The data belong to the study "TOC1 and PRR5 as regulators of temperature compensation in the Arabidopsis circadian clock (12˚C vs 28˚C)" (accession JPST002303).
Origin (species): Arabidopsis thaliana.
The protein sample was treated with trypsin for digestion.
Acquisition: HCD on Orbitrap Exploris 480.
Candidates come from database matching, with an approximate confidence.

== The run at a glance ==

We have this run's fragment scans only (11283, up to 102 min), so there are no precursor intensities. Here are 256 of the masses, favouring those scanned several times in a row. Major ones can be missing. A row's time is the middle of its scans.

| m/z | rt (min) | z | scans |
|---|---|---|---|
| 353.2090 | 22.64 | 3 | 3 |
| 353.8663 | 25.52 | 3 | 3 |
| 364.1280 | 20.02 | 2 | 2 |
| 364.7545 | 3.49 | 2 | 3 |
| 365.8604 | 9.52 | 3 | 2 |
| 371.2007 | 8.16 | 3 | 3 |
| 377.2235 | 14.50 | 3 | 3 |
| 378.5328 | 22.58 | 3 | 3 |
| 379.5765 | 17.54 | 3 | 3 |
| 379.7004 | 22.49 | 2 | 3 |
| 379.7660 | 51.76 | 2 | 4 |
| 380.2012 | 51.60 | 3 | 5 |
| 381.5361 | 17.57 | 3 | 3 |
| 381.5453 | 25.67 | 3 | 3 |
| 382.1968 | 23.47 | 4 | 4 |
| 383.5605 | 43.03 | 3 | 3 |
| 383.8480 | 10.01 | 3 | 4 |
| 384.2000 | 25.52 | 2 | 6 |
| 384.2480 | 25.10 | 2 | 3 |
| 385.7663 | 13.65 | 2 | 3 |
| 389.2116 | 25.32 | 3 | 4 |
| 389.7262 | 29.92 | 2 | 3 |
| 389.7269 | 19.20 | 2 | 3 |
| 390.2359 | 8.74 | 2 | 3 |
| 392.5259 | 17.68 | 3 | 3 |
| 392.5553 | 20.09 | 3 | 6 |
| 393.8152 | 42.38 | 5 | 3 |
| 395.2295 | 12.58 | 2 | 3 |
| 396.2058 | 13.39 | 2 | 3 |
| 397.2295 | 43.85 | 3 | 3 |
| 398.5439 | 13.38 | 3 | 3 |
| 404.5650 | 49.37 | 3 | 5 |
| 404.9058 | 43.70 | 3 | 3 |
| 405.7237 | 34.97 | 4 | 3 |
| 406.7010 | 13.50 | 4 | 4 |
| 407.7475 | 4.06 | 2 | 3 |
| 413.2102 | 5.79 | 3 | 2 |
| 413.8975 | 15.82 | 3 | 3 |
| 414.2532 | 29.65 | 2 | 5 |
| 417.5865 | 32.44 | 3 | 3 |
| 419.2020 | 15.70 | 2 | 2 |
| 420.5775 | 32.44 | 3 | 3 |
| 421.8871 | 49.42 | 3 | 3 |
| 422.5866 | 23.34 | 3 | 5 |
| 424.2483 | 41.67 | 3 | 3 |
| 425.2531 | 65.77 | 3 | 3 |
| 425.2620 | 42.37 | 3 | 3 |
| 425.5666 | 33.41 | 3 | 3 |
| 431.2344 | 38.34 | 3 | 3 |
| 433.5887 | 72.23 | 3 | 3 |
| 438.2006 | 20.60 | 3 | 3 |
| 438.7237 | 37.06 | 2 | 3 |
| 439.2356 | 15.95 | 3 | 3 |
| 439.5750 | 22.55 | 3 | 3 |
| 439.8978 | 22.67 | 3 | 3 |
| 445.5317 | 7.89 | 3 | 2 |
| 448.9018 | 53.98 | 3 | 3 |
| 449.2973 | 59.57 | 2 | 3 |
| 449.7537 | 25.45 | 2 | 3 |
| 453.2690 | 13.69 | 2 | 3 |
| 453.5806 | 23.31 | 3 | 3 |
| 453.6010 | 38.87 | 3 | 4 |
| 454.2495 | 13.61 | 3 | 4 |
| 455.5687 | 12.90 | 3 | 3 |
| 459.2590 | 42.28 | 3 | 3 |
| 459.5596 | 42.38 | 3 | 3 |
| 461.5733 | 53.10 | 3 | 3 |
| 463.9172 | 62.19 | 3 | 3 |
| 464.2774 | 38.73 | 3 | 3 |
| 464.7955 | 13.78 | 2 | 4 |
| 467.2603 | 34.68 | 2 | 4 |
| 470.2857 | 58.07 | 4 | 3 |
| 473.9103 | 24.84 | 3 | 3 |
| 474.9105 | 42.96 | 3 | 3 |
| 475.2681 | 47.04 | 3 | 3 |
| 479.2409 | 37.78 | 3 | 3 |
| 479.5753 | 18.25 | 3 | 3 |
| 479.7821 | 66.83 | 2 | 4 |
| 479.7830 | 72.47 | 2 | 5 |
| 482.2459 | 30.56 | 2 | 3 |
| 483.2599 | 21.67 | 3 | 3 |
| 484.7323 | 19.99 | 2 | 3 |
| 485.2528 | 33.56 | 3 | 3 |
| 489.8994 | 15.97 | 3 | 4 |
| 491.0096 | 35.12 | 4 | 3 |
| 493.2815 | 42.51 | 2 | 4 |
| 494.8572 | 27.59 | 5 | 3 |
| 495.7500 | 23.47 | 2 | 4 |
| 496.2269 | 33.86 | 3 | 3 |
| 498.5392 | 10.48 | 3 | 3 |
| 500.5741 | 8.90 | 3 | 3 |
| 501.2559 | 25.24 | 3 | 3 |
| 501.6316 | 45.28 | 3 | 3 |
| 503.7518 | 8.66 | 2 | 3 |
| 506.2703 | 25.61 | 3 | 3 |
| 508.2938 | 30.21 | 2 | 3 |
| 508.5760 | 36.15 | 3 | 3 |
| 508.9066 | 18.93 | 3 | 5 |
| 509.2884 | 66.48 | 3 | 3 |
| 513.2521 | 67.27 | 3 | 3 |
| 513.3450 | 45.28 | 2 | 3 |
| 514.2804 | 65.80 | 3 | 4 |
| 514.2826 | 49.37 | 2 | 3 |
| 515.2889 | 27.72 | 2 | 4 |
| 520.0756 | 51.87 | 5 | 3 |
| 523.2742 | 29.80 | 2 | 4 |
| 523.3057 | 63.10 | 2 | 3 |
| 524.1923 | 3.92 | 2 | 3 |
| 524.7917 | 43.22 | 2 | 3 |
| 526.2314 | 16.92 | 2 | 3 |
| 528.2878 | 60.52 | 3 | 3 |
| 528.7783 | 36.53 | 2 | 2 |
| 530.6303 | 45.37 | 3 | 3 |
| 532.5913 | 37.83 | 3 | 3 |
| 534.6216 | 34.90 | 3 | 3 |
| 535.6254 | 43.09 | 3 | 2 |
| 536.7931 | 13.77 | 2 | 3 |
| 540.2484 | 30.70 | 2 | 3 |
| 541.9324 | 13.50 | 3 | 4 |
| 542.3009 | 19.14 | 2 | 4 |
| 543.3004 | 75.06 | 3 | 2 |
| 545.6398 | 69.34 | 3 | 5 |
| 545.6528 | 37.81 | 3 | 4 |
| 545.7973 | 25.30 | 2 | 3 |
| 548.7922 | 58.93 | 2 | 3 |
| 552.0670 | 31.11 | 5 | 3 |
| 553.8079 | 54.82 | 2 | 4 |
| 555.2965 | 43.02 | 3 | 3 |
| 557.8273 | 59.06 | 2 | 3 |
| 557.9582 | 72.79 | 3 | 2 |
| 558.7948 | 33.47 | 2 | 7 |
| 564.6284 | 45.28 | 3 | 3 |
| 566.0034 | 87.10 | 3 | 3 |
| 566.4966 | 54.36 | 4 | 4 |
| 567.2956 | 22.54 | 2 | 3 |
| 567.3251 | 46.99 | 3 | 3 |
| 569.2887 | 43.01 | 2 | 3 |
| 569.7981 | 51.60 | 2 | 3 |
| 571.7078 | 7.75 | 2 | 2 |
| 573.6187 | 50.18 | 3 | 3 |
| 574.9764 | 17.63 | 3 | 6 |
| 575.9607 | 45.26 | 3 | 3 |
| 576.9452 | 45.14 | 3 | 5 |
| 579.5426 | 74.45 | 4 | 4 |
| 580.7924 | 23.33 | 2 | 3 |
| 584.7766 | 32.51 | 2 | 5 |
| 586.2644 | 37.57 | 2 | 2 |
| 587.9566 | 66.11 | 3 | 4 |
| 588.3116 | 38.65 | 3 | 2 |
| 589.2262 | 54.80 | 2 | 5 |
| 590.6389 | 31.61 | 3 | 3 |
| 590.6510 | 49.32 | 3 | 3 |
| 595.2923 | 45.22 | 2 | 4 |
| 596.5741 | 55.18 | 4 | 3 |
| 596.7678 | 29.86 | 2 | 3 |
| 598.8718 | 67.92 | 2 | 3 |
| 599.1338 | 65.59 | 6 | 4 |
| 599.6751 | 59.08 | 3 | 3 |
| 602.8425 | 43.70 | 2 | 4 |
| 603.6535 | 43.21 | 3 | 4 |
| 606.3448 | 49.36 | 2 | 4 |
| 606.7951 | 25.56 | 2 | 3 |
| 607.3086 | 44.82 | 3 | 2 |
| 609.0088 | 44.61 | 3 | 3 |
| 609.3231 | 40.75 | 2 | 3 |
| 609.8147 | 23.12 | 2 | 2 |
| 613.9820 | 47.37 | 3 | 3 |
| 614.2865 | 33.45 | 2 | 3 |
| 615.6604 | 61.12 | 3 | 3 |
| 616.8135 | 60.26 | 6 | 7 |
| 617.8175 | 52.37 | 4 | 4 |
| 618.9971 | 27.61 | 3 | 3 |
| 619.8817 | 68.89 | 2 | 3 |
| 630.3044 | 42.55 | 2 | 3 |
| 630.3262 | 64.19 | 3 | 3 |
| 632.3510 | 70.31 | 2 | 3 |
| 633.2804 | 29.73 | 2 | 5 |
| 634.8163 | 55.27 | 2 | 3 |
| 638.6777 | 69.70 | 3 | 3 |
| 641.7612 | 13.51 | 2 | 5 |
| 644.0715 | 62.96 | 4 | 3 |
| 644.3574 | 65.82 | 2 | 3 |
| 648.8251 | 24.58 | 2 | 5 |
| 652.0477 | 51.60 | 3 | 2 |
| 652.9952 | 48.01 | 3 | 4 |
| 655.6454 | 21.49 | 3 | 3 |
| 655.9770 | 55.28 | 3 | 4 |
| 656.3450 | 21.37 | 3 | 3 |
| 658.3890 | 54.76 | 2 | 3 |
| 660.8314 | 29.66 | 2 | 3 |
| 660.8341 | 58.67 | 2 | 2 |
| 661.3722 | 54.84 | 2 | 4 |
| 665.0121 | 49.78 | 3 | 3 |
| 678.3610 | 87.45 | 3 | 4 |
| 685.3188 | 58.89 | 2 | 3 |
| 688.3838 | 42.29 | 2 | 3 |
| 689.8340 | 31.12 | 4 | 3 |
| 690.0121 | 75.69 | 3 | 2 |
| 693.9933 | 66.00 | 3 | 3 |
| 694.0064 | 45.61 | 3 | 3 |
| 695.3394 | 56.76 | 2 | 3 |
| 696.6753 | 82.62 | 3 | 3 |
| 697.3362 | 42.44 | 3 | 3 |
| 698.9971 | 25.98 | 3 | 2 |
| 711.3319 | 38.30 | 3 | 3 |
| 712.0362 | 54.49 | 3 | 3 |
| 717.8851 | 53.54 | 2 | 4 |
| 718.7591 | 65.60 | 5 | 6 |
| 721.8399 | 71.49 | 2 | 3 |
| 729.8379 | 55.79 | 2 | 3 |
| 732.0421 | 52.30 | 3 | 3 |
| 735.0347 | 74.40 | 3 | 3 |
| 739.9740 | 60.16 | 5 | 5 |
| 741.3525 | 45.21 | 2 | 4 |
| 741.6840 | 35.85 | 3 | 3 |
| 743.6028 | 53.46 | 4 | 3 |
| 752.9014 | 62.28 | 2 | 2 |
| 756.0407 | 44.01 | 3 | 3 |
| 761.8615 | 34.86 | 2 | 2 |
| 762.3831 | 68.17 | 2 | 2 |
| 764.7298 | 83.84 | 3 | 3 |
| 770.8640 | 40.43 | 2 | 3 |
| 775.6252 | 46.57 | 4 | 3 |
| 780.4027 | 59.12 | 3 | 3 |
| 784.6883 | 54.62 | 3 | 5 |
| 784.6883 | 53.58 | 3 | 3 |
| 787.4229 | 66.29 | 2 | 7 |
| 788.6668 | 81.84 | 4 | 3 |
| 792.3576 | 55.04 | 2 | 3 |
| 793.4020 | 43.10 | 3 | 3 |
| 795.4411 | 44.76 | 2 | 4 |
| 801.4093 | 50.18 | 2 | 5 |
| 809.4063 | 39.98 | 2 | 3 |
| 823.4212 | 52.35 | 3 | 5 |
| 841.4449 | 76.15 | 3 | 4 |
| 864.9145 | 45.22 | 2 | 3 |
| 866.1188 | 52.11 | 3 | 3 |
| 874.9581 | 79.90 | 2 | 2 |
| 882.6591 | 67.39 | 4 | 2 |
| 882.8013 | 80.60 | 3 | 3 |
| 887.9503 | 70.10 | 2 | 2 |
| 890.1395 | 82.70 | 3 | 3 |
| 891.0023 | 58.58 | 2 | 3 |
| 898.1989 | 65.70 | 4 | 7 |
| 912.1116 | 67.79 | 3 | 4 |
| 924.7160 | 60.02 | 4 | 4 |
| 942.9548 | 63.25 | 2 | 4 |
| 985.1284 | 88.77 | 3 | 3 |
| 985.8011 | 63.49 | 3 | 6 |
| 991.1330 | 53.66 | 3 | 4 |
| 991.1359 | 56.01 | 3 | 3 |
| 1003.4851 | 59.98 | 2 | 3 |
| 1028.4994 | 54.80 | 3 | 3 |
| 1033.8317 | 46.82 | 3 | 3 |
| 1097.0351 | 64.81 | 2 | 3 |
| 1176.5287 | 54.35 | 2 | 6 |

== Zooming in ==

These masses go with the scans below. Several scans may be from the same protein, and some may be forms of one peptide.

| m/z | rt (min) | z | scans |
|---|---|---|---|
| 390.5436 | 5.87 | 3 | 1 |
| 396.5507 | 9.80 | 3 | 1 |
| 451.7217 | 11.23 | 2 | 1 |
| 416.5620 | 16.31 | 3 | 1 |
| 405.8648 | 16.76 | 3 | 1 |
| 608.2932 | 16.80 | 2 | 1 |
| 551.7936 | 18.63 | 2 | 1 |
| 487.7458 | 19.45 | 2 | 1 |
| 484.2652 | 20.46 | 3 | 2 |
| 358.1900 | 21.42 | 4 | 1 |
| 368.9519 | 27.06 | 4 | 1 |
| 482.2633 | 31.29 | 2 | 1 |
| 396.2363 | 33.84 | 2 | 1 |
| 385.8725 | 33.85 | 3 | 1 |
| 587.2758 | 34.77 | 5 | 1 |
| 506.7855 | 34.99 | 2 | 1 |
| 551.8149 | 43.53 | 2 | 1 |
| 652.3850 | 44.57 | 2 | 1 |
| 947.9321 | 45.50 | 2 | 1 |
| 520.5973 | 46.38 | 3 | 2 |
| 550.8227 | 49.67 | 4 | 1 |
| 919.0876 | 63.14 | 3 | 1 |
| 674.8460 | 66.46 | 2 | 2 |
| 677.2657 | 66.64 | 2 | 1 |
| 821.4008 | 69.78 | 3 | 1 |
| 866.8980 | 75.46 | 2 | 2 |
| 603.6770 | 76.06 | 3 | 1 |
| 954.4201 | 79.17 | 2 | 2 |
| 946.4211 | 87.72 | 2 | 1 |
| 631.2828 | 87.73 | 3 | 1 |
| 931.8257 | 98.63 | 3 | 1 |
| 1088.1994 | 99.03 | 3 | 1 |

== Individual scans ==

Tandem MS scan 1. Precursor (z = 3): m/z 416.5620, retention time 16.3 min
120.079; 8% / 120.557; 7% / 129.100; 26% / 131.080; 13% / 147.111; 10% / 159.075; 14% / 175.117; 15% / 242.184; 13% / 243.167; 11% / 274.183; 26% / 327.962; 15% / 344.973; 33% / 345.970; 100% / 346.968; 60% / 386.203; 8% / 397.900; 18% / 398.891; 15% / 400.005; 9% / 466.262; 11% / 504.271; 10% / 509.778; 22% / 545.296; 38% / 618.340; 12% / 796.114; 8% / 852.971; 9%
Marked peaks:
  175.117 y1 +R
  274.183 y2 +V
  466.262 y8^2+
  509.778 y9^2+ +S
  545.296 y10^2+ +A
  159.075 b2 +GT
  131.080 a2
First choice: GTASTLTRGEVR (strong, 90%)
Source protein: Large ribosomal subunit protein uL4c (RPL4, O50061)

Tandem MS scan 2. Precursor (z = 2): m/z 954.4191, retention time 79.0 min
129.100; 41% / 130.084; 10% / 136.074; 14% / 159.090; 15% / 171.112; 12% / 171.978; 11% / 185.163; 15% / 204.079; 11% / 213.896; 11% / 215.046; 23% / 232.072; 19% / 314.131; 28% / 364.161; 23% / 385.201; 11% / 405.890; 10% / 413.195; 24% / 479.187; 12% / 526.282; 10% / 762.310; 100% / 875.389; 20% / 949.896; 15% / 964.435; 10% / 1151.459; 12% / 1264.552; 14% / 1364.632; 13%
Marked peaks:
  364.161 y3 +GC[Carbamidomethyl]K
  479.187 y4 +D
  762.310 y6 +PW
  875.389 y7 +I
  1151.459 y9 +EM[Oxidation]
  1264.552 y10 +L
  232.072 b2 +AC[Carbamidomethyl]
  129.100 y1-18
  130.084 y1-17
  204.079 a2
  314.131 internal PTD
  413.195 internal PTDV
  526.282 internal PTDVL
  159.090 immonium W
First choice: AC[Carbamidomethyl]PTDVLEM[Oxidation]IPWDGC[Carbamidomethyl]K (strong, 90%)
Source protein: Photosystem I iron-sulfur center (psaC, P62090)

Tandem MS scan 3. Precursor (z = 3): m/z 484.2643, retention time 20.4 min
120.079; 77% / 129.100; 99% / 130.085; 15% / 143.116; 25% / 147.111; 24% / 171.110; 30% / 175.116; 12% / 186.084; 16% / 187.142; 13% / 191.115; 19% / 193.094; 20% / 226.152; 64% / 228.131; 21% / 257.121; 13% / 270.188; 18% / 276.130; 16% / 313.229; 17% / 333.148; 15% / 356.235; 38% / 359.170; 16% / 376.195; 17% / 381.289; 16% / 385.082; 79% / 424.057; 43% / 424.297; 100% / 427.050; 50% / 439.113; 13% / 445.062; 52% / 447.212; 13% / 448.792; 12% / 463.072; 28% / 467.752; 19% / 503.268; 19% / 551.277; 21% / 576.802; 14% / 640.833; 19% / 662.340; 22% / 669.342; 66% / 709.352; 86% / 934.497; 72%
Marked peaks:
  147.111 y1 +K
  191.115 y3^2+ +PH
  709.352 y7
  934.497 y9 +PK
  467.752 y9^2+
  503.268 y10^2+ +A
  576.802 y11^2+ +F
  640.833 y13^2+ +GA
  669.342 y14^2+ +G
  171.110 b2 +LG
  228.131 b3 +G
  129.100 y1-18
  130.085 y1-17
  143.116 a2
  186.084 internal GGA
  276.130 internal GAF
  333.148 internal GGAF
  120.079 immonium F
First choice: LGGAFAPKPSSGPHK (very strong, 99%)
Source protein: Small ribosomal subunit protein eS4z (RPS4A, Q93VH9) (or a close relative)

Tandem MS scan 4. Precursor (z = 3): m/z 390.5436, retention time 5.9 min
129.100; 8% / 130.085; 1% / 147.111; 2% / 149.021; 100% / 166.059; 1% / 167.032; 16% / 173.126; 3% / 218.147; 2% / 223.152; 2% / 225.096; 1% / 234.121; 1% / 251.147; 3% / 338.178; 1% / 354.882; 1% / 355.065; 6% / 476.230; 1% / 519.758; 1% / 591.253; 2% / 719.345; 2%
Marked peaks:
  147.111 y1 +K
  218.147 y2 +A
  476.230 y4 +EE
  591.253 y5 +D
  719.345 y6 +K
  251.147 b2 +LH
  338.178 b3 +S
  129.100 y1-18
  130.085 y1-17
  519.758 y9-18^2+
  223.152 a2
First choice: LHSIKDEEAK (strong, 90%)
Source protein: Small ribosomal subunit protein eS4z (RPS4A, Q93VH9) (or a close relative)

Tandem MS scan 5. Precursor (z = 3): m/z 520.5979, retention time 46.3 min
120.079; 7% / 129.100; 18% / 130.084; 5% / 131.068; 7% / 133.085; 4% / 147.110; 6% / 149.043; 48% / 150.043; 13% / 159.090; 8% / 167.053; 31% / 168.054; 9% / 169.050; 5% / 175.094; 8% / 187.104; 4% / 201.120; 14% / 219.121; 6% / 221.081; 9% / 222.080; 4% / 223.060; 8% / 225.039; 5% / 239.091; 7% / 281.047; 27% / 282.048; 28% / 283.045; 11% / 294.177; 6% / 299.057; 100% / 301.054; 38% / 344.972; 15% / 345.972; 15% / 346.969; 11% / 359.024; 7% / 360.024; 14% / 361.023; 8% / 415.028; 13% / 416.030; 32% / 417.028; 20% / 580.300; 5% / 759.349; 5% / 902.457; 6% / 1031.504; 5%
Marked peaks:
  147.110 y1 +K
  294.177 y2 +F
  902.457 y8
  1031.504 y9 +E
  580.300 y10^2+ +K
  759.349 b6
  129.100 y1-18
  130.084 y1-17
  187.104 a2
  120.079 immonium F
  159.090 immonium W
First choice: VDWKETAEAHVFK (strong, 90%)
Source protein: 17.8 kDa class I heat shock protein (HSP17.8, Q9LNW0) (or a close relative)

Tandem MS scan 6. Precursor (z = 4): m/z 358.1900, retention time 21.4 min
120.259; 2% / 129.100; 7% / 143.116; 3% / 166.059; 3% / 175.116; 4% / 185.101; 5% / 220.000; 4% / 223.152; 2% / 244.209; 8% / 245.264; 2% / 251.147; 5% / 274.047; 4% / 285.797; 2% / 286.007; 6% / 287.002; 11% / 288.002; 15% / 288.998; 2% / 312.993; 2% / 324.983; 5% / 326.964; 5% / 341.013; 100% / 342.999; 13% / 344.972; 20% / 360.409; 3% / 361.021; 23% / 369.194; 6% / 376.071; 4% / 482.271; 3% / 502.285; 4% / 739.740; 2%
Marked peaks: none made
First choice: no confident match

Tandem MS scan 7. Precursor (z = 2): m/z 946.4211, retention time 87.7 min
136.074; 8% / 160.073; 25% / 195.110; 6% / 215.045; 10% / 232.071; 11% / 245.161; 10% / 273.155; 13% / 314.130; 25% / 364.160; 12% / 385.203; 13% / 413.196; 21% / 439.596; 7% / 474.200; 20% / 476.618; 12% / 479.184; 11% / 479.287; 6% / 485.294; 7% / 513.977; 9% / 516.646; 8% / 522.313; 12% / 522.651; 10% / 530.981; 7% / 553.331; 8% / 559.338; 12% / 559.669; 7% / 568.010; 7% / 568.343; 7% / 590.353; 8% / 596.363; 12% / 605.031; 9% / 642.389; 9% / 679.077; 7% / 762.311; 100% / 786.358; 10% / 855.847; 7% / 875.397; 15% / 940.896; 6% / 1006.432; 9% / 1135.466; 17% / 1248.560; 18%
Against scan 2, this peptide measures about 16.00 Da lighter. Shared peaks include scan 2's b2, y3, y4, y6 and y7. Moved by the same mass: scan 2's y9 to 1135.466, y10 to 1248.560.
Marked peaks:
  364.160 y3 +GC[Carbamidomethyl]K
  479.184 y4 +D
  762.311 y6 +PW
  875.397 y7 +I
  1006.432 y8 +M
  1135.466 y9 +E
  1248.560 y10 +L
  232.071 b2 +AC[Carbamidomethyl]
  314.130 internal PTD
  413.196 internal PTDV
First choice: AC[Carbamidomethyl]PTDVLEMIPWDGC[Carbamidomethyl]K (strong, 90%)
Source protein: Photosystem I iron-sulfur center (psaC, P62090)

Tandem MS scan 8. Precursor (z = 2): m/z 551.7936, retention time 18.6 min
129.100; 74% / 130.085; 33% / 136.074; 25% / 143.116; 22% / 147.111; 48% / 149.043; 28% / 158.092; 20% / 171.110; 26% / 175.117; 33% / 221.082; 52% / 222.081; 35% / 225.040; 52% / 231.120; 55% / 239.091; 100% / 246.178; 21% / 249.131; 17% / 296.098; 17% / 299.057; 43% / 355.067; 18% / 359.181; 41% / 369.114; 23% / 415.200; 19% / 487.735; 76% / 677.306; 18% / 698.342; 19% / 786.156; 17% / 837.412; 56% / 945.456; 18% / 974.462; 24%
Marked peaks:
  147.111 y1 +K
  246.178 y2 +V
  837.412 y6
  130.085 y1-17
  249.131 b2-17
  677.306 b5-17
  136.074 immonium Y
First choice: KHWQNYVK (moderate, 65%)
Source protein: Large ribosomal subunit protein eL13z (RPL13B, P41127) (or a close relative), if the peptide is right

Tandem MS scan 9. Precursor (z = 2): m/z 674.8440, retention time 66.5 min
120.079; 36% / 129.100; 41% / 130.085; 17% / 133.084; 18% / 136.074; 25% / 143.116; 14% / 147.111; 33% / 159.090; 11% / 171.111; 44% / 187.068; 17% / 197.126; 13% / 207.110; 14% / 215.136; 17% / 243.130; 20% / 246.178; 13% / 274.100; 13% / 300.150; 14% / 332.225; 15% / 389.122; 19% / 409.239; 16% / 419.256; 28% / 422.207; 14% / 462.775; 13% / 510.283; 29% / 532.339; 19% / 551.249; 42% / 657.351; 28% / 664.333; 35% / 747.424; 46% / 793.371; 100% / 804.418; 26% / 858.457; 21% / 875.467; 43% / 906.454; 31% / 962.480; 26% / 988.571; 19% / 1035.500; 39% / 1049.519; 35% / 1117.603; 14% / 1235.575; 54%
Marked peaks:
  147.111 y1 +K
  246.178 y2 +V
  409.239 y3 +Y
  510.283 y4 +T
  657.351 y5 +F
  804.418 y6 +F
  962.480 y8 +SA
  1049.519 y9 +S
  1235.575 y11 +GE
  171.111 b2 +IG
  300.150 b3 +E
  129.100 y1-18
  130.085 y1-17
  143.116 a2
  187.068 internal GE
  274.100 internal GES
  120.079 immonium F
  136.074 immonium Y
First choice: IGESSAFFTYVK (very strong, 99%)
Source protein: Two-component response regulator-like APRR1 (APRR1, Q9LKL2)

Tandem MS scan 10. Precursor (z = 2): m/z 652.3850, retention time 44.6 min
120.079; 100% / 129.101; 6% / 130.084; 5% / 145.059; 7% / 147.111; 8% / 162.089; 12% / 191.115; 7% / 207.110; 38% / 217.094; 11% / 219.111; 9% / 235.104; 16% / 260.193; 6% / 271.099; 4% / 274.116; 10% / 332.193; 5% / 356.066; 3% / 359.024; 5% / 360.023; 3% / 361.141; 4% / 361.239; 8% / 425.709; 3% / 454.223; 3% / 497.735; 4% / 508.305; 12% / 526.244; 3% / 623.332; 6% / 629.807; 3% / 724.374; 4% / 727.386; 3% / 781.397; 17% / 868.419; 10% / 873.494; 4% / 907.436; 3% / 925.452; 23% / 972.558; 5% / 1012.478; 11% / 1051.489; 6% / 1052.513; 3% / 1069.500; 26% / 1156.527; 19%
Marked peaks:
  147.111 y1 +K
  873.494 y7
  972.558 y8 +V
  219.111 b2 +AF
  332.193 b3 +L
  129.101 y1-18
  130.084 y1-17
  191.115 a2
  120.079 immonium F
First choice: AFLVEEQKIVK (strong, 90%)
Source protein: Large ribosomal subunit protein eL34z (RPL34A, Q42351) (or a close relative)

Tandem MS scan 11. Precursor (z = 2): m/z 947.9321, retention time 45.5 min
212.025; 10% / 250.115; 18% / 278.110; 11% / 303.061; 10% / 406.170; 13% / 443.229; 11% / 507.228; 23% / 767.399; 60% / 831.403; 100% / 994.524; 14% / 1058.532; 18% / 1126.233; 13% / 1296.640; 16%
Marked peaks:
  507.228 y4
  831.403 y7 +PQV
  1058.532 y9 +NI
  278.110 b2 +NY
  406.170 b3 +Q
  443.229 y4-64
  994.524 y9-64
  1296.640 y12-64
  250.115 a2
First choice: NYQEGNMNIPQVAM[Oxidation]NR (strong, 90%)
Source protein: Two-component response regulator-like APRR1 (APRR1, Q9LKL2)

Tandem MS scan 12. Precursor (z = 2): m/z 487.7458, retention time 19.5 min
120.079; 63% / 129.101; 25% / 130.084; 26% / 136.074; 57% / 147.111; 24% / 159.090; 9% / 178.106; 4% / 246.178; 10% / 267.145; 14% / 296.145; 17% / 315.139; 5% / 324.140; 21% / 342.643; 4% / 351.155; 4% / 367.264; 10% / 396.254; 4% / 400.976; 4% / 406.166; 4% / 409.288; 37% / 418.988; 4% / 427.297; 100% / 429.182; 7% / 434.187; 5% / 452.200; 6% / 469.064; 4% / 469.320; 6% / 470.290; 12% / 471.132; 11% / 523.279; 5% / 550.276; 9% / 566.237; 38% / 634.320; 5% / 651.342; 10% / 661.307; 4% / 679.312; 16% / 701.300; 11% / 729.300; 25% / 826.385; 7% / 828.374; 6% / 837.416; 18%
Marked peaks:
  147.111 y1 +K
  246.178 y2 +V
  523.279 y4 +NY
  651.342 y5 +Q
  837.416 y6 +W
  324.140 b2 +HW
  452.200 b3 +Q
  566.237 b4 +N
  729.300 b5 +Y
  828.374 b6 +V
  129.101 y1-18
  130.084 y1-17
  634.320 y5-17
  434.187 b3-18
  296.145 a2
  315.139 internal WQ
  406.166 internal QNY
  429.182 internal WQN
  136.074 immonium Y
  159.090 immonium W
First choice: HWQNYVK (very strong, 99%)
Source protein: Large ribosomal subunit protein eL13z (RPL13B, P41127) (or a close relative)

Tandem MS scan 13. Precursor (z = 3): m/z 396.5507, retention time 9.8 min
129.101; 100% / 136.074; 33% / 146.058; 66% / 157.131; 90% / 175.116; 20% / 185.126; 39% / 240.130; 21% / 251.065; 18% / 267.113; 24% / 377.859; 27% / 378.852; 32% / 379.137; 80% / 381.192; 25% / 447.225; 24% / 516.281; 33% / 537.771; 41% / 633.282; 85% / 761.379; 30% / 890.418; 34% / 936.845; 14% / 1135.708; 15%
Marked peaks:
  175.116 y1 +R
  447.225 y4 +SQG
  633.282 y6 +GE
  761.379 y7 +K
  381.192 y7^2+
  890.418 y8 +E
  537.771 y10^2+ +AI
  185.126 b2 +LA
  157.131 a2
First choice: LAIEKGESQGR (very strong, 99%)
Source protein: TOG domain-containing protein (AN1_LOCUS22780, A0A654G2K9)

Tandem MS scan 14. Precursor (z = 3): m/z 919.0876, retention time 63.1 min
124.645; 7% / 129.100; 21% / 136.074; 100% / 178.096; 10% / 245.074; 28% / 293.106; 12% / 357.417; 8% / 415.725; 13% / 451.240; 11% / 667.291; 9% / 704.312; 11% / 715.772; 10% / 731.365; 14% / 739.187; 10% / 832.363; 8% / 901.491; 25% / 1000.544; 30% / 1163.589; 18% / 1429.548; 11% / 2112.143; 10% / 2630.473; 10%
Marked peaks:
  1429.548 y12
  731.365 b7
  415.725 b8^2+ +V
  901.491 b9 +A
  451.240 b9^2+
  1000.544 b10 +V
  1163.589 b11 +Y
  245.074 y2-18
  704.312 internal PEDKYA
  136.074 immonium Y
First choice: KFGGNQVVAVYYPEDKYAQGDYED (weak, 60%)
Source protein: Splicing factor U2af large subunit B (U2AF65B, Q8L716), if the peptide is right

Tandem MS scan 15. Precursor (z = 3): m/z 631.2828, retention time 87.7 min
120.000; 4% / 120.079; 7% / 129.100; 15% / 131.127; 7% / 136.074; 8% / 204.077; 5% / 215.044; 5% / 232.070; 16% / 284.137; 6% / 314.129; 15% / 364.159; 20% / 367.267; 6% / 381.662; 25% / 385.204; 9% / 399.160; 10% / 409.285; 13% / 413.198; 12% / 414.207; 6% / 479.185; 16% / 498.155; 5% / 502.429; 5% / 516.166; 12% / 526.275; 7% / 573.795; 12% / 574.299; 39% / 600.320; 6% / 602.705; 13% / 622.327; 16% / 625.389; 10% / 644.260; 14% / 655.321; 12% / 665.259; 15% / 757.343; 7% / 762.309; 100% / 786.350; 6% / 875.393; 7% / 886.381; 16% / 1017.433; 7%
Same neutral mass as scan 7, in a different charge state and at about the same time. The peaks in common include that scan's b2, y3, y4, y6 and y7.
Marked peaks:
  364.159 y3 +GC[Carbamidomethyl]K
  479.185 y4 +D
  665.259 y5 +W
  762.309 y6 +P
  381.662 y6^2+
  875.393 y7 +I
  232.070 b2 +AC[Carbamidomethyl]
  644.260 b6
  757.343 b7 +L
  886.381 b8 +E
  1017.433 b9 +M
  129.100 y1-18
  204.077 a2
  284.137 internal PW
  314.129 internal PTD
  399.160 internal PWD
  413.198 internal PTDV
  526.275 internal PTDVL
  655.321 internal PTDVLE
First choice: AC[Carbamidomethyl]PTDVLEMIPWDGC[Carbamidomethyl]K (very strong, 99%)
Source protein: Photosystem I iron-sulfur center (psaC, P62090)

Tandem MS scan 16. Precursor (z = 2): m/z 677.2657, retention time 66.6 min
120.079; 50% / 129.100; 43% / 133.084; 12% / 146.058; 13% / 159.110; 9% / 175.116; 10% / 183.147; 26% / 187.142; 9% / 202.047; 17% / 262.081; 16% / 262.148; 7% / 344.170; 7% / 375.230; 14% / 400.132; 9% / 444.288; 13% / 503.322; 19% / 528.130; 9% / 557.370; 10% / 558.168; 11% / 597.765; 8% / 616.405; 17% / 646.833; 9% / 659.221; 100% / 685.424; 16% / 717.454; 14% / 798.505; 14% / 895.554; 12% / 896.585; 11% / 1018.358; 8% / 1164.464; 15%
Marked peaks: none made
First choice: unassigned

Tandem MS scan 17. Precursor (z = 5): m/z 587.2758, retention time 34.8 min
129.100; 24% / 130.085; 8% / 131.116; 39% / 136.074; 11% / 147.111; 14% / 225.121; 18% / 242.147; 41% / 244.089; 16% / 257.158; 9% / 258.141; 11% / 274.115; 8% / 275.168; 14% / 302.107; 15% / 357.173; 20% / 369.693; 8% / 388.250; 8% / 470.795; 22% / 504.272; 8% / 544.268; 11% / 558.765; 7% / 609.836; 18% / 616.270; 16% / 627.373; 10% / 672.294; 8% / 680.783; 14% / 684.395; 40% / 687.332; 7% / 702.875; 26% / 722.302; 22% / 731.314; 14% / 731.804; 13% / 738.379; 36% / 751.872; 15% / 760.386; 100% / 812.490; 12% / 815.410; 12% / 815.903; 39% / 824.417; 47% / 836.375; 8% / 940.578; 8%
Marked peaks:
  504.272 y4
  738.379 y6 +PH
  369.693 y6^2+
  558.765 y10^2+
  616.270 b11^2+
  680.783 b12^2+ +E
  731.314 b13^2+ +T
  722.302 b13-18^2+
  136.074 immonium Y
First choice: SRGTEQYHSQGETLQNGASYPHSLER (weak, 60%)
Source protein: Two-component response regulator-like APRR1 (APRR1, Q9LKL2), if the peptide is right
Likely interfering peptide: IQDWYDKKGPAAIQK/3 at m/z 587.65, with y1 147.111, b2 242.147, y2 275.168, b3 357.173, y3 388.250, y6 627.373, y7 684.395, y8 812.490, y9 940.578

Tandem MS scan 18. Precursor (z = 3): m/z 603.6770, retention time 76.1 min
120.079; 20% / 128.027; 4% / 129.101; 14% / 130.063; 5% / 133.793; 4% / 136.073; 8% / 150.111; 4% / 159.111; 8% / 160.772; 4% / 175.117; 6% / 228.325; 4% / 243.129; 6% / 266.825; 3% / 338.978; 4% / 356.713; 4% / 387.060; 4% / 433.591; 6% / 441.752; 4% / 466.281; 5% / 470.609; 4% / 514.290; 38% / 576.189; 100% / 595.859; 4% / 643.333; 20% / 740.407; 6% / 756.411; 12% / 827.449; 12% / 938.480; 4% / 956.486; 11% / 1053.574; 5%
Marked peaks:
  175.117 y1 +R
  514.290 y4 +PLE
  643.333 y5 +E
  756.411 y6 +I
  827.449 y7 +A
  956.486 y8 +E
  1053.574 b9
  938.480 y8-18
First choice: QLKQELLEAIEPLER (strong, 90%)
Source protein: Probable plastid-lipid-associated protein 4, chloroplastic (PAP4, Q9LU85)

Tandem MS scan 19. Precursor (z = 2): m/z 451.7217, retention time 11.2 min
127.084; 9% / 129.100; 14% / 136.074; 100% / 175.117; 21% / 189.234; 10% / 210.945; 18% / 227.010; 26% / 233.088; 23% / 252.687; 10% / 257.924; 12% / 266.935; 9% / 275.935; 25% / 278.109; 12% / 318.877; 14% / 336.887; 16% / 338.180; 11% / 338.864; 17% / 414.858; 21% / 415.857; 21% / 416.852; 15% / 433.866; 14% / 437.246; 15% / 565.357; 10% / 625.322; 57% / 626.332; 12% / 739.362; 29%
Marked peaks:
  175.117 y1 +R
  338.180 y2 +Y
  437.246 y3 +V
  625.322 y5 +ST
  739.362 y6 +N
  278.109 b2 +YN
  136.074 immonium Y
First choice: YNSTVYR (very strong, 99%)
Source protein: Allene oxide synthase, chloroplastic (CYP74A, Q96242)

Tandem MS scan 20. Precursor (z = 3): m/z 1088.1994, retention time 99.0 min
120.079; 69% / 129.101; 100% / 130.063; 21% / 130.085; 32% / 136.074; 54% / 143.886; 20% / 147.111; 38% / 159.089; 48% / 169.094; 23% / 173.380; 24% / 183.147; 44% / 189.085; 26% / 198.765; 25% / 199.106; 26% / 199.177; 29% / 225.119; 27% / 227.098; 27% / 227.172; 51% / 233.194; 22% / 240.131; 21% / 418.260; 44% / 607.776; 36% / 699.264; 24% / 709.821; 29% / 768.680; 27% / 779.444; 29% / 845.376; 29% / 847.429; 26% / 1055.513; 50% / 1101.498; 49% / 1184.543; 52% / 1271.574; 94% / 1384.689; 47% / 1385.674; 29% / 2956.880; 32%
Marked peaks:
  147.111 y1 +K
  418.260 y4 +TAV
  1055.513 y9
  1184.543 y10 +E
  1271.574 y11 +S
  227.172 b2 +IL
  129.101 y1-18
  130.085 y1-17
  199.177 a2
  189.085 internal ST
  120.079 immonium F
  136.074 immonium Y
First choice: ILLC[Carbamidomethyl]DNDSTSLGEVFTLLSEC[Carbamidomethyl]SYQVTAVK (strong, 90%)
Source protein: Two-component response regulator-like APRR1 (APRR1, Q9LKL2)

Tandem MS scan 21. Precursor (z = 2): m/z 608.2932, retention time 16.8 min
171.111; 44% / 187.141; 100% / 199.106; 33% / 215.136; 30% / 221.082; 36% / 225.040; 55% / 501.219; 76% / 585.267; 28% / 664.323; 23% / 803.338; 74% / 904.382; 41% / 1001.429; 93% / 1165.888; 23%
Marked peaks:
  585.267 y5
  803.338 y7 +SM
  904.382 y8 +T
  1001.429 y9 +P
  501.219 y9^2+
  215.136 b2 +TL
  187.141 a2
  171.111 internal PT-28
  199.106 internal PT
First choice: TLPTSMESHGR (strong, 90%)
Source protein: Two-component response regulator-like APRR1 (APRR1, Q9LKL2)

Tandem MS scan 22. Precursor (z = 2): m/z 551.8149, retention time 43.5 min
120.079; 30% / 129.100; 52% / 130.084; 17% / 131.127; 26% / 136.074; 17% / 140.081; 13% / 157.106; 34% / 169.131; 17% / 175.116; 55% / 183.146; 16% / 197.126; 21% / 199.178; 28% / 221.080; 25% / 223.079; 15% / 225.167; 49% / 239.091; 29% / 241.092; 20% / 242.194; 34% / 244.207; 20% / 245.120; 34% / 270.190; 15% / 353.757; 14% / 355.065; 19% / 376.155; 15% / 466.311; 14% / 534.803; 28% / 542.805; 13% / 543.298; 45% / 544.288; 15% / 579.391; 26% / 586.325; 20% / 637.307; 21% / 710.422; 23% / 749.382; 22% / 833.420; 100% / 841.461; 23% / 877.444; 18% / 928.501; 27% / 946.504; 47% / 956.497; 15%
Marked peaks:
  175.116 y1 +R
  637.307 y5
  833.420 y7 +PV
  946.504 y8 +I
  270.190 b2 +RI
  466.311 b4 +PV
  579.391 b5 +I
  710.422 b6 +M
  841.461 b7 +M
  928.501 b8 +S
  157.106 y1-18
  245.120 y2-17
  376.155 y3-17
  242.194 a2
  542.805 p-18^2+
  543.298 p-17^2+
First choice: RIPVIMMSR (very strong, 99%)
Source protein: Two-component response regulator-like APRR1 (APRR1, Q9LKL2)

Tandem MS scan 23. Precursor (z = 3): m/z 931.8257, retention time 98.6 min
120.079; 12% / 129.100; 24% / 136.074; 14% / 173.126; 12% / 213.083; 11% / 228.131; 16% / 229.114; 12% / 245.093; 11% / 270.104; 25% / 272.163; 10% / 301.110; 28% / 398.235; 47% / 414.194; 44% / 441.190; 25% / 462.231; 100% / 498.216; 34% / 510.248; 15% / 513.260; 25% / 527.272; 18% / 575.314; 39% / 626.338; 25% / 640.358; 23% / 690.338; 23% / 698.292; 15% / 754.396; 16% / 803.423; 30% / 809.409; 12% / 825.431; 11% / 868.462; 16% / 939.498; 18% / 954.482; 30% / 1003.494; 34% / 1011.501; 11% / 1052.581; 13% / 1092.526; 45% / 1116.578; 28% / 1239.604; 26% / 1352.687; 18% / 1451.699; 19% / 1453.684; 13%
Marked peaks:
  462.231 y4
  575.314 y5 +L
  690.338 y6 +D
  803.423 y7 +I
  1003.494 y9 +AE
  1116.578 y10 +L
  228.131 b2 +QV
  527.272 b5 +IDA
  640.358 b6 +L
  754.396 b7 +N
  825.431 b8 +A
  954.482 b9 +E
  1011.501 b10 +G
  1451.699 b14
  129.100 y1-18
  398.235 y4-64
  626.338 y6-64
  868.462 y8-64
  939.498 y9-64
  1052.581 y10-64
  510.248 b5-17
  213.083 internal PD
  229.114 internal ID
  245.093 internal PM[Oxidation]
  270.104 internal GPD
  414.194 internal DALN
  441.190 internal PDID
First choice: QVIDALNAEGPDIDIILAEIDLPM[Oxidation]AK (very strong, 99%)
Source protein: Two-component response regulator-like APRR1 (APRR1, Q9LKL2)

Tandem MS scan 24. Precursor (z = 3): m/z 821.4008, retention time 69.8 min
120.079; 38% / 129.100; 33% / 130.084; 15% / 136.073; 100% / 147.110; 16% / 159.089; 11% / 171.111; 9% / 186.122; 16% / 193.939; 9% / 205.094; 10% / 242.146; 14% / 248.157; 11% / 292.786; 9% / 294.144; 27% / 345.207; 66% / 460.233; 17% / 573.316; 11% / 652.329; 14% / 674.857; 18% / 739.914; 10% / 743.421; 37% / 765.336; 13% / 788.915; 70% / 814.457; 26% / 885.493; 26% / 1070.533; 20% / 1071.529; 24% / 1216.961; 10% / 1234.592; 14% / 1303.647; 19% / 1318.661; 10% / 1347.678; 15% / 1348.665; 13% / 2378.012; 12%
Marked peaks:
  147.110 y1 +K
  248.157 y2 +T
  345.207 y3 +P
  460.233 y4 +D
  573.316 y5 +I
  743.421 y7 +GI
  814.457 y8 +A
  885.493 y9 +A
  205.094 b2 +FG
  129.100 y1-18
  130.084 y1-17
  171.111 internal GI
  186.122 internal GK
  242.146 internal AGI
  120.079 immonium F
  136.073 immonium Y
First choice: FGYNAATGKYEDLM[Oxidation]AAGIIDPTK (strong, 90%)
Source protein: Chaperonin 60 subunit beta 1, chloroplastic (CPN60B1, P21240) (or a close relative)

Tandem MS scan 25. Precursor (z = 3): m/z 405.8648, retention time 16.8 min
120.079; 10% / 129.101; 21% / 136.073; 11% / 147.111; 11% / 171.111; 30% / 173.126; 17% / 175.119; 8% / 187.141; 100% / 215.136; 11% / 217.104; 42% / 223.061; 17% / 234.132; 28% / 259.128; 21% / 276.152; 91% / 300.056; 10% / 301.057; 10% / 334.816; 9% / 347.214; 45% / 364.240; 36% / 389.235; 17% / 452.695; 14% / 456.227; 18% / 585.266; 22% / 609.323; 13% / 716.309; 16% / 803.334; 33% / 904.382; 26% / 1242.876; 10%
The same neutral mass as scan 21, at another charge and at about the same time. Shared peaks include scan 21's b2, y5, y7 and y8.
Marked peaks:
  175.119 y1 +R
  456.227 y4 +SHG
  585.266 y5 +E
  716.309 y6 +M
  803.334 y7 +S
  904.382 y8 +T
  452.695 y8^2+
  215.136 b2 +TL
  187.141 a2
First choice: TLPTSMESHGR (very strong, 99%)
Source protein: Two-component response regulator-like APRR1 (APRR1, Q9LKL2)

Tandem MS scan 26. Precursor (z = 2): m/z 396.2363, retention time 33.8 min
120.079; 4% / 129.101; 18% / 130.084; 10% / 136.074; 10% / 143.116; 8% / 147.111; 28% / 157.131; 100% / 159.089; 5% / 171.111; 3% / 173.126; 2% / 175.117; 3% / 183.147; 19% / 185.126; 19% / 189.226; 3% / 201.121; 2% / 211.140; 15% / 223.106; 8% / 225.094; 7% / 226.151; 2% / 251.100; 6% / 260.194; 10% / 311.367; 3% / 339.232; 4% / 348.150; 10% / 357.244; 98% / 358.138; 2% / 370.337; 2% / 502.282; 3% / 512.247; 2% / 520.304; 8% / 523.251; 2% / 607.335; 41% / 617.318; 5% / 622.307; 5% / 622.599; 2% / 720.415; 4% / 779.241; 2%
Marked peaks:
  147.111 y1 +K
  260.194 y2 +L
  357.244 y3 +P
  520.304 y4 +Y
  607.335 y5 +S
  720.415 y6 +L
  185.126 b2 +AL
  129.101 y1-18
  130.084 y1-17
  339.232 y3-18
  157.131 a2
  173.126 internal LS-28
  183.147 internal PL-28
  201.121 internal LS
  211.140 internal PL
  223.106 internal SY-28
  251.100 internal SY
  348.150 internal SYP
  136.074 immonium Y
First choice: ALSYPLK (very strong, 99%)
Source protein: Chaperonin 60 subunit beta 1, chloroplastic (CPN60B1, P21240) (or a close relative)

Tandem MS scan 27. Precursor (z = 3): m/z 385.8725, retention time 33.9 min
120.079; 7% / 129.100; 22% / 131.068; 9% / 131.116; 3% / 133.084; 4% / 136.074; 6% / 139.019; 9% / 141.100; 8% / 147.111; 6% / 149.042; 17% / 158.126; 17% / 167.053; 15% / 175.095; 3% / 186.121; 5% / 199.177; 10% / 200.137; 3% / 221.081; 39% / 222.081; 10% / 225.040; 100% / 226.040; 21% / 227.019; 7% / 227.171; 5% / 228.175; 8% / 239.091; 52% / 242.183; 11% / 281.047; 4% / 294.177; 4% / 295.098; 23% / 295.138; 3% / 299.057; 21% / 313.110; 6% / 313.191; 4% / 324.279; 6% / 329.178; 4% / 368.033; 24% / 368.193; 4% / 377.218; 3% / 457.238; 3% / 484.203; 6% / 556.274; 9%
Marked peaks:
  147.111 y1 +K
  294.177 y2 +F
  457.238 y3 +Y
  200.137 b2 +AK
  329.178 b3 +E
  129.100 y1-18
  120.079 immonium F
  136.074 immonium Y
First choice: AKELQEYFK (strong, 90%)
Source protein: Light-harvesting complex-like protein OHP2, chloroplastic (OHP2, Q9FEC1)

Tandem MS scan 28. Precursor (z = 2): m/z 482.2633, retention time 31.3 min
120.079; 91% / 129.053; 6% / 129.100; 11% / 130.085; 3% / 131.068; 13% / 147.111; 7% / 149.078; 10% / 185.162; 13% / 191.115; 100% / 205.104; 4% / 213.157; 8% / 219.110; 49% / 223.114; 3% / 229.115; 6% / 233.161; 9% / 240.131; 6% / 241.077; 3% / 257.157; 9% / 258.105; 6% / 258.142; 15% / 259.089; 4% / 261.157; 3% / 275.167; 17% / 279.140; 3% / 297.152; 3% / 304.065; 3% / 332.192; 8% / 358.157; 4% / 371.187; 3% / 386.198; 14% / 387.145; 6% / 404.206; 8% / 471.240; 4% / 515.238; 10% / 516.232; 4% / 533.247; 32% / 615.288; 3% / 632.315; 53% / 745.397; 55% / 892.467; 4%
Compared with scan 10, this peptide measures about 340.24 Da lighter. Recurring here: that scan's b2, b3 and y1. Shifted by that mass: that scan's y7 to 533.247 (y4 here), y8 to 632.315 (y5 here).
Marked peaks:
  147.111 y1 +K
  275.167 y2 +Q
  404.206 y3 +E
  533.247 y4 +E
  632.315 y5 +V
  745.397 y6 +L
  892.467 y7 +F
  219.110 b2 +AF
  332.192 b3 +L
  129.100 y1-18
  130.085 y1-17
  257.157 y2-18
  258.142 y2-17
  386.198 y3-18
  515.238 y4-18
  615.288 y5-17
  191.115 a2
  185.162 internal LV-28
  213.157 internal LV
  229.115 internal VE
  233.161 internal FL-28
  241.077 internal EE-18
  258.105 internal EQ
  259.089 internal EE
  261.157 internal FL
  358.157 internal VEE
  387.145 internal EEQ
  471.240 internal LVEE
  120.079 immonium F
First choice: AFLVEEQK (very strong, 99%)
Source protein: Large ribosomal subunit protein eL34z (RPL34A, Q42351) (or a close relative)

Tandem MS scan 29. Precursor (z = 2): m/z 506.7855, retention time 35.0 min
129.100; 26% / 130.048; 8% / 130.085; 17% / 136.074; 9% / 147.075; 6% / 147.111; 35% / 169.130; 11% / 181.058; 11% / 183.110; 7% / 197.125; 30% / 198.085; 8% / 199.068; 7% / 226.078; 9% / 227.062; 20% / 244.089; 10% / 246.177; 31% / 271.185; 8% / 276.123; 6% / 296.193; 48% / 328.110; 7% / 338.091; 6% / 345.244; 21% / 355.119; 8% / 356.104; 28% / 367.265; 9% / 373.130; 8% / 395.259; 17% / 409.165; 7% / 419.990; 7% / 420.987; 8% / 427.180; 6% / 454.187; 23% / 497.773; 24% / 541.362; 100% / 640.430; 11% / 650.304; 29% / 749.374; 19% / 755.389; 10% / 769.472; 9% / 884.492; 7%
Marked peaks:
  147.111 y1 +K
  246.177 y2 +V
  345.244 y3 +V
  541.362 y5 +PV
  271.185 y5^2+
  640.430 y6 +V
  769.472 y7 +E
  884.492 y8 +D
  244.089 b2 +QD
  373.130 b3 +E
  129.100 y1-18
  130.085 y1-17
  226.078 b2-18
  227.062 b2-17
  355.119 b3-18
  356.104 b3-17
  454.187 b4-18
  650.304 b6-18
  749.374 b7-18
  497.773 p-18^2+
  169.130 internal VP-28
  197.125 internal VP
  296.193 internal VPV
  395.259 internal VPVV
First choice: QDEVPVVVK (very strong, 99%)
Source protein: Two-component response regulator-like APRR1 (APRR1, Q9LKL2)

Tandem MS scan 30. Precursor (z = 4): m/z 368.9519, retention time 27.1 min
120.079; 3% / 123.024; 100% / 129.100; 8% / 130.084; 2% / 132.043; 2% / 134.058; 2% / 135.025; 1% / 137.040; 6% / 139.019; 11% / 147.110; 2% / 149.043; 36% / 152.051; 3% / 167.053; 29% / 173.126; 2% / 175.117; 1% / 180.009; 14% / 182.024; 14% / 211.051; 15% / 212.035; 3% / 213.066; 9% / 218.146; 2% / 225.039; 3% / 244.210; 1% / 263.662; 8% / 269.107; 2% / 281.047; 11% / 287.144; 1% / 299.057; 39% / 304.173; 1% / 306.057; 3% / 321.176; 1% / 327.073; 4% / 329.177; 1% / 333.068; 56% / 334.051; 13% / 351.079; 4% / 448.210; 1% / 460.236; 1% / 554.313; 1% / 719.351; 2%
Compared with scan 4, the neutral mass is about 303.17 Da heavier. Recurring here: scan 4's y1, y2 and y6. Moved by the same mass: that scan's b2 to 554.313 (b4 here).
Marked peaks:
  147.110 y1 +K
  218.146 y2 +A
  719.351 y6
  460.236 y8^2+ +SI
  304.173 b2 +FR
  554.313 b4 +LH
  321.176 b5^2+ +S
  129.100 y1-18
  130.084 y1-17
  329.177 y3-18
  287.144 b2-17
  120.079 immonium F
First choice: FRLHSIKDEEAK (strong, 90%)
Source protein: Small ribosomal subunit protein eS4z (RPS4A, Q93VH9) (or a close relative)

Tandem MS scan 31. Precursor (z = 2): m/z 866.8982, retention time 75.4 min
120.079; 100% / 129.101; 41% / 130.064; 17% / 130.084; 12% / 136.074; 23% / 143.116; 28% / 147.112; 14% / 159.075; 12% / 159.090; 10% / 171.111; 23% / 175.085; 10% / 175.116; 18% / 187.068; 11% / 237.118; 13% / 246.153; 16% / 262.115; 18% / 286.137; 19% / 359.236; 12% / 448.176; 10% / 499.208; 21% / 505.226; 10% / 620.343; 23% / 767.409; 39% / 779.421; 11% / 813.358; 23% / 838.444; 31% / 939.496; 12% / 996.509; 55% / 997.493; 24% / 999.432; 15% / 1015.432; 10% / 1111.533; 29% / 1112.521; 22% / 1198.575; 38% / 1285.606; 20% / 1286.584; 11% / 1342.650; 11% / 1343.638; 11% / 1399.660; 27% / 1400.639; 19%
Marked peaks:
  175.116 y1 +R
  246.153 y2 +A
  359.236 y3 +L
  620.343 y5 +NF
  767.409 y6 +F
  838.444 y7 +A
  939.496 y8 +T
  996.509 y9 +G
  1111.533 y10 +D
  1198.575 y11 +S
  1285.606 y12 +S
  1399.660 y14 +GG
  187.068 b2 +AD
  448.176 b5 +FGG
  159.075 a2
  262.115 internal FN
  120.079 immonium F
First choice: ADFGGSSDGTAFNFLAR (very strong, 99%)
Source protein: Allene oxide synthase, chloroplastic (CYP74A, Q96242)

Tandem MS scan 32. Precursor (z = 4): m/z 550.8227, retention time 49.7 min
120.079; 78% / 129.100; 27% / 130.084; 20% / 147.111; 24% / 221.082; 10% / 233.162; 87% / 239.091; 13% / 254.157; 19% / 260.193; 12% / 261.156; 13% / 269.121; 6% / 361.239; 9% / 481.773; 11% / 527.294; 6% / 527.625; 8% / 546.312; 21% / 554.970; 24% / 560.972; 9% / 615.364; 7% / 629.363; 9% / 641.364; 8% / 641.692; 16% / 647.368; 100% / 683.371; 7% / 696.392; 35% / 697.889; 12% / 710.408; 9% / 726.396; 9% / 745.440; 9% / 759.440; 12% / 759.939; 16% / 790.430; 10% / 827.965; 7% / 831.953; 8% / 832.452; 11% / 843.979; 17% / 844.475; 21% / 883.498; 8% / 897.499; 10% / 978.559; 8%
Marked peaks:
  147.111 y1 +K
  260.193 y2 +L
  361.239 y3 +T
  683.371 y6 +HGQ
  978.559 y9 +PVV
  843.979 y16^2+
  647.368 y18^3+ +PR
  696.392 y19^3+ +F
  261.156 b2 +IF
  759.440 b14^2+
  827.965 b15^2+ +H
  129.100 y1-18
  130.084 y1-17
  615.364 y11-18^2+
  233.162 a2
  546.312 p-18^4+
  254.157 internal PR
  120.079 immonium F
  759.939 b14^2+ iso1
  844.475 y16^2+ iso1
First choice: IFPRPTSGPLRPVVHGQTLK (strong, 90%)
Source protein: Large ribosomal subunit protein eL13z (RPL13B, P41127) (or a close relative)

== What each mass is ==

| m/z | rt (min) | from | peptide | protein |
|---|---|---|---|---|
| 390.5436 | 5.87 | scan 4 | LHSIKDEEAK | RPS4A (or a close relative) |
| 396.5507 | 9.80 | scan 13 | LAIEKGESQGR | TOG domain-containing protein (A0A654G2K9) |
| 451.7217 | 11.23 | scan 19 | YNSTVYR | CYP74A |
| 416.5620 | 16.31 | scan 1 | GTASTLTRGEVR | RPL4 |
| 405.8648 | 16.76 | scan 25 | TLPTSMESHGR | APRR1 |
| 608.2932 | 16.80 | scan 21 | TLPTSMESHGR | APRR1 |
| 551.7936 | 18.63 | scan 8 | KHWQNYVK (uncertain) | RPL13B (or a close relative), if the peptide is right |
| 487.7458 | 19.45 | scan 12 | HWQNYVK | RPL13B (or a close relative) |
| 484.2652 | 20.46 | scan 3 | LGGAFAPKPSSGPHK | RPS4A (or a close relative) |
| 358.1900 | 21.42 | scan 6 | unknown | - |
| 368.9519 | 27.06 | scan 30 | FRLHSIKDEEAK | RPS4A (or a close relative) |
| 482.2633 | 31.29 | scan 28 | AFLVEEQK | RPL34A (or a close relative) |
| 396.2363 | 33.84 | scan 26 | ALSYPLK | CPN60B1 (or a close relative) |
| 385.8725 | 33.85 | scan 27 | AKELQEYFK | OHP2 |
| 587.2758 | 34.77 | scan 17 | SRGTEQYHSQGETLQNGASYPHSLER (uncertain) | APRR1, if the peptide is right |
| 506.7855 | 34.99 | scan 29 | QDEVPVVVK | APRR1 |
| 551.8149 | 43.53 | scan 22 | RIPVIMMSR | APRR1 |
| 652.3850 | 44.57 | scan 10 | AFLVEEQKIVK | RPL34A (or a close relative) |
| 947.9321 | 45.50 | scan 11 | NYQEGNMNIPQVAM[Oxidation]NR | APRR1 |
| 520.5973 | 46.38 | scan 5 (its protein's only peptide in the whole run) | VDWKETAEAHVFK | HSP17.8 (or a close relative) (rests on one peptide) |
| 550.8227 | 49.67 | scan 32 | IFPRPTSGPLRPVVHGQTLK | RPL13B (or a close relative) |
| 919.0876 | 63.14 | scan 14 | KFGGNQVVAVYYPEDKYAQGDYED (uncertain) | U2AF65B, if the peptide is right |
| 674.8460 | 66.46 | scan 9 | IGESSAFFTYVK | APRR1 |
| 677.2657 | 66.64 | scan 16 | unknown | - |
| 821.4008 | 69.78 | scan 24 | FGYNAATGKYEDLM[Oxidation]AAGIIDPTK | CPN60B1 (or a close relative) |
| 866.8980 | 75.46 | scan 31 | ADFGGSSDGTAFNFLAR | CYP74A |
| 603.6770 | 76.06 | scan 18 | QLKQELLEAIEPLER | PAP4 |
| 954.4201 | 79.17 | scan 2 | AC[Carbamidomethyl]PTDVLEM[Oxidation]IPWDGC[Carbamidomethyl]K | psaC |
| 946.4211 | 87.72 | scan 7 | AC[Carbamidomethyl]PTDVLEMIPWDGC[Carbamidomethyl]K | psaC |
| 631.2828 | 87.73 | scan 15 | AC[Carbamidomethyl]PTDVLEMIPWDGC[Carbamidomethyl]K | psaC |
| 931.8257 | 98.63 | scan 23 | QVIDALNAEGPDIDIILAEIDLPM[Oxidation]AK | APRR1 |
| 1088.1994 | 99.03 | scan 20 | ILLC[Carbamidomethyl]DNDSTSLGEVFTLLSEC[Carbamidomethyl]SYQVTAVK | APRR1 |

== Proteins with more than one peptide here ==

- Scans 3, 4 and 30: 3 peptides of Small ribosomal subunit protein eS4z (RPS4A, Q93VH9). These scans cover residues 23-37 and 109-120 of its 261 residues. Each could also come from a close relative.
- Scans 9, 11, 20, 21, 22, 23, 25 and 29: 7 peptides of Two-component response regulator-like APRR1 (APRR1, Q9LKL2). These scans cover residues 21-49, 53-78, 94-111, 264-275 and 400-426 of its 618 residues. Scan 17 may belong here too.
- Scans 10 and 28: 2 peptides of Large ribosomal subunit protein eL34z (RPL34A, Q42351). These scans cover residues 94-104 of its 120 residues. Each could also come from a close relative.
- Scans 12 and 32: 2 peptides of Large ribosomal subunit protein eL13z (RPL13B, P41127). These scans cover residues 15-21 and 44-63 of its 206 residues. Each could also come from a close relative. Scan 8 may belong here too.
- Scans 19 and 31: 2 peptides of Allene oxide synthase, chloroplastic (CYP74A, Q96242). These scans cover residues 92-98 and 207-223 of its 518 residues.
- Scans 24 and 26: 2 peptides of Chaperonin 60 subunit beta 1, chloroplastic (CPN60B1, P21240). These scans cover residues 502-508 and 533-555 of its 600 residues. Each could also come from a close relative.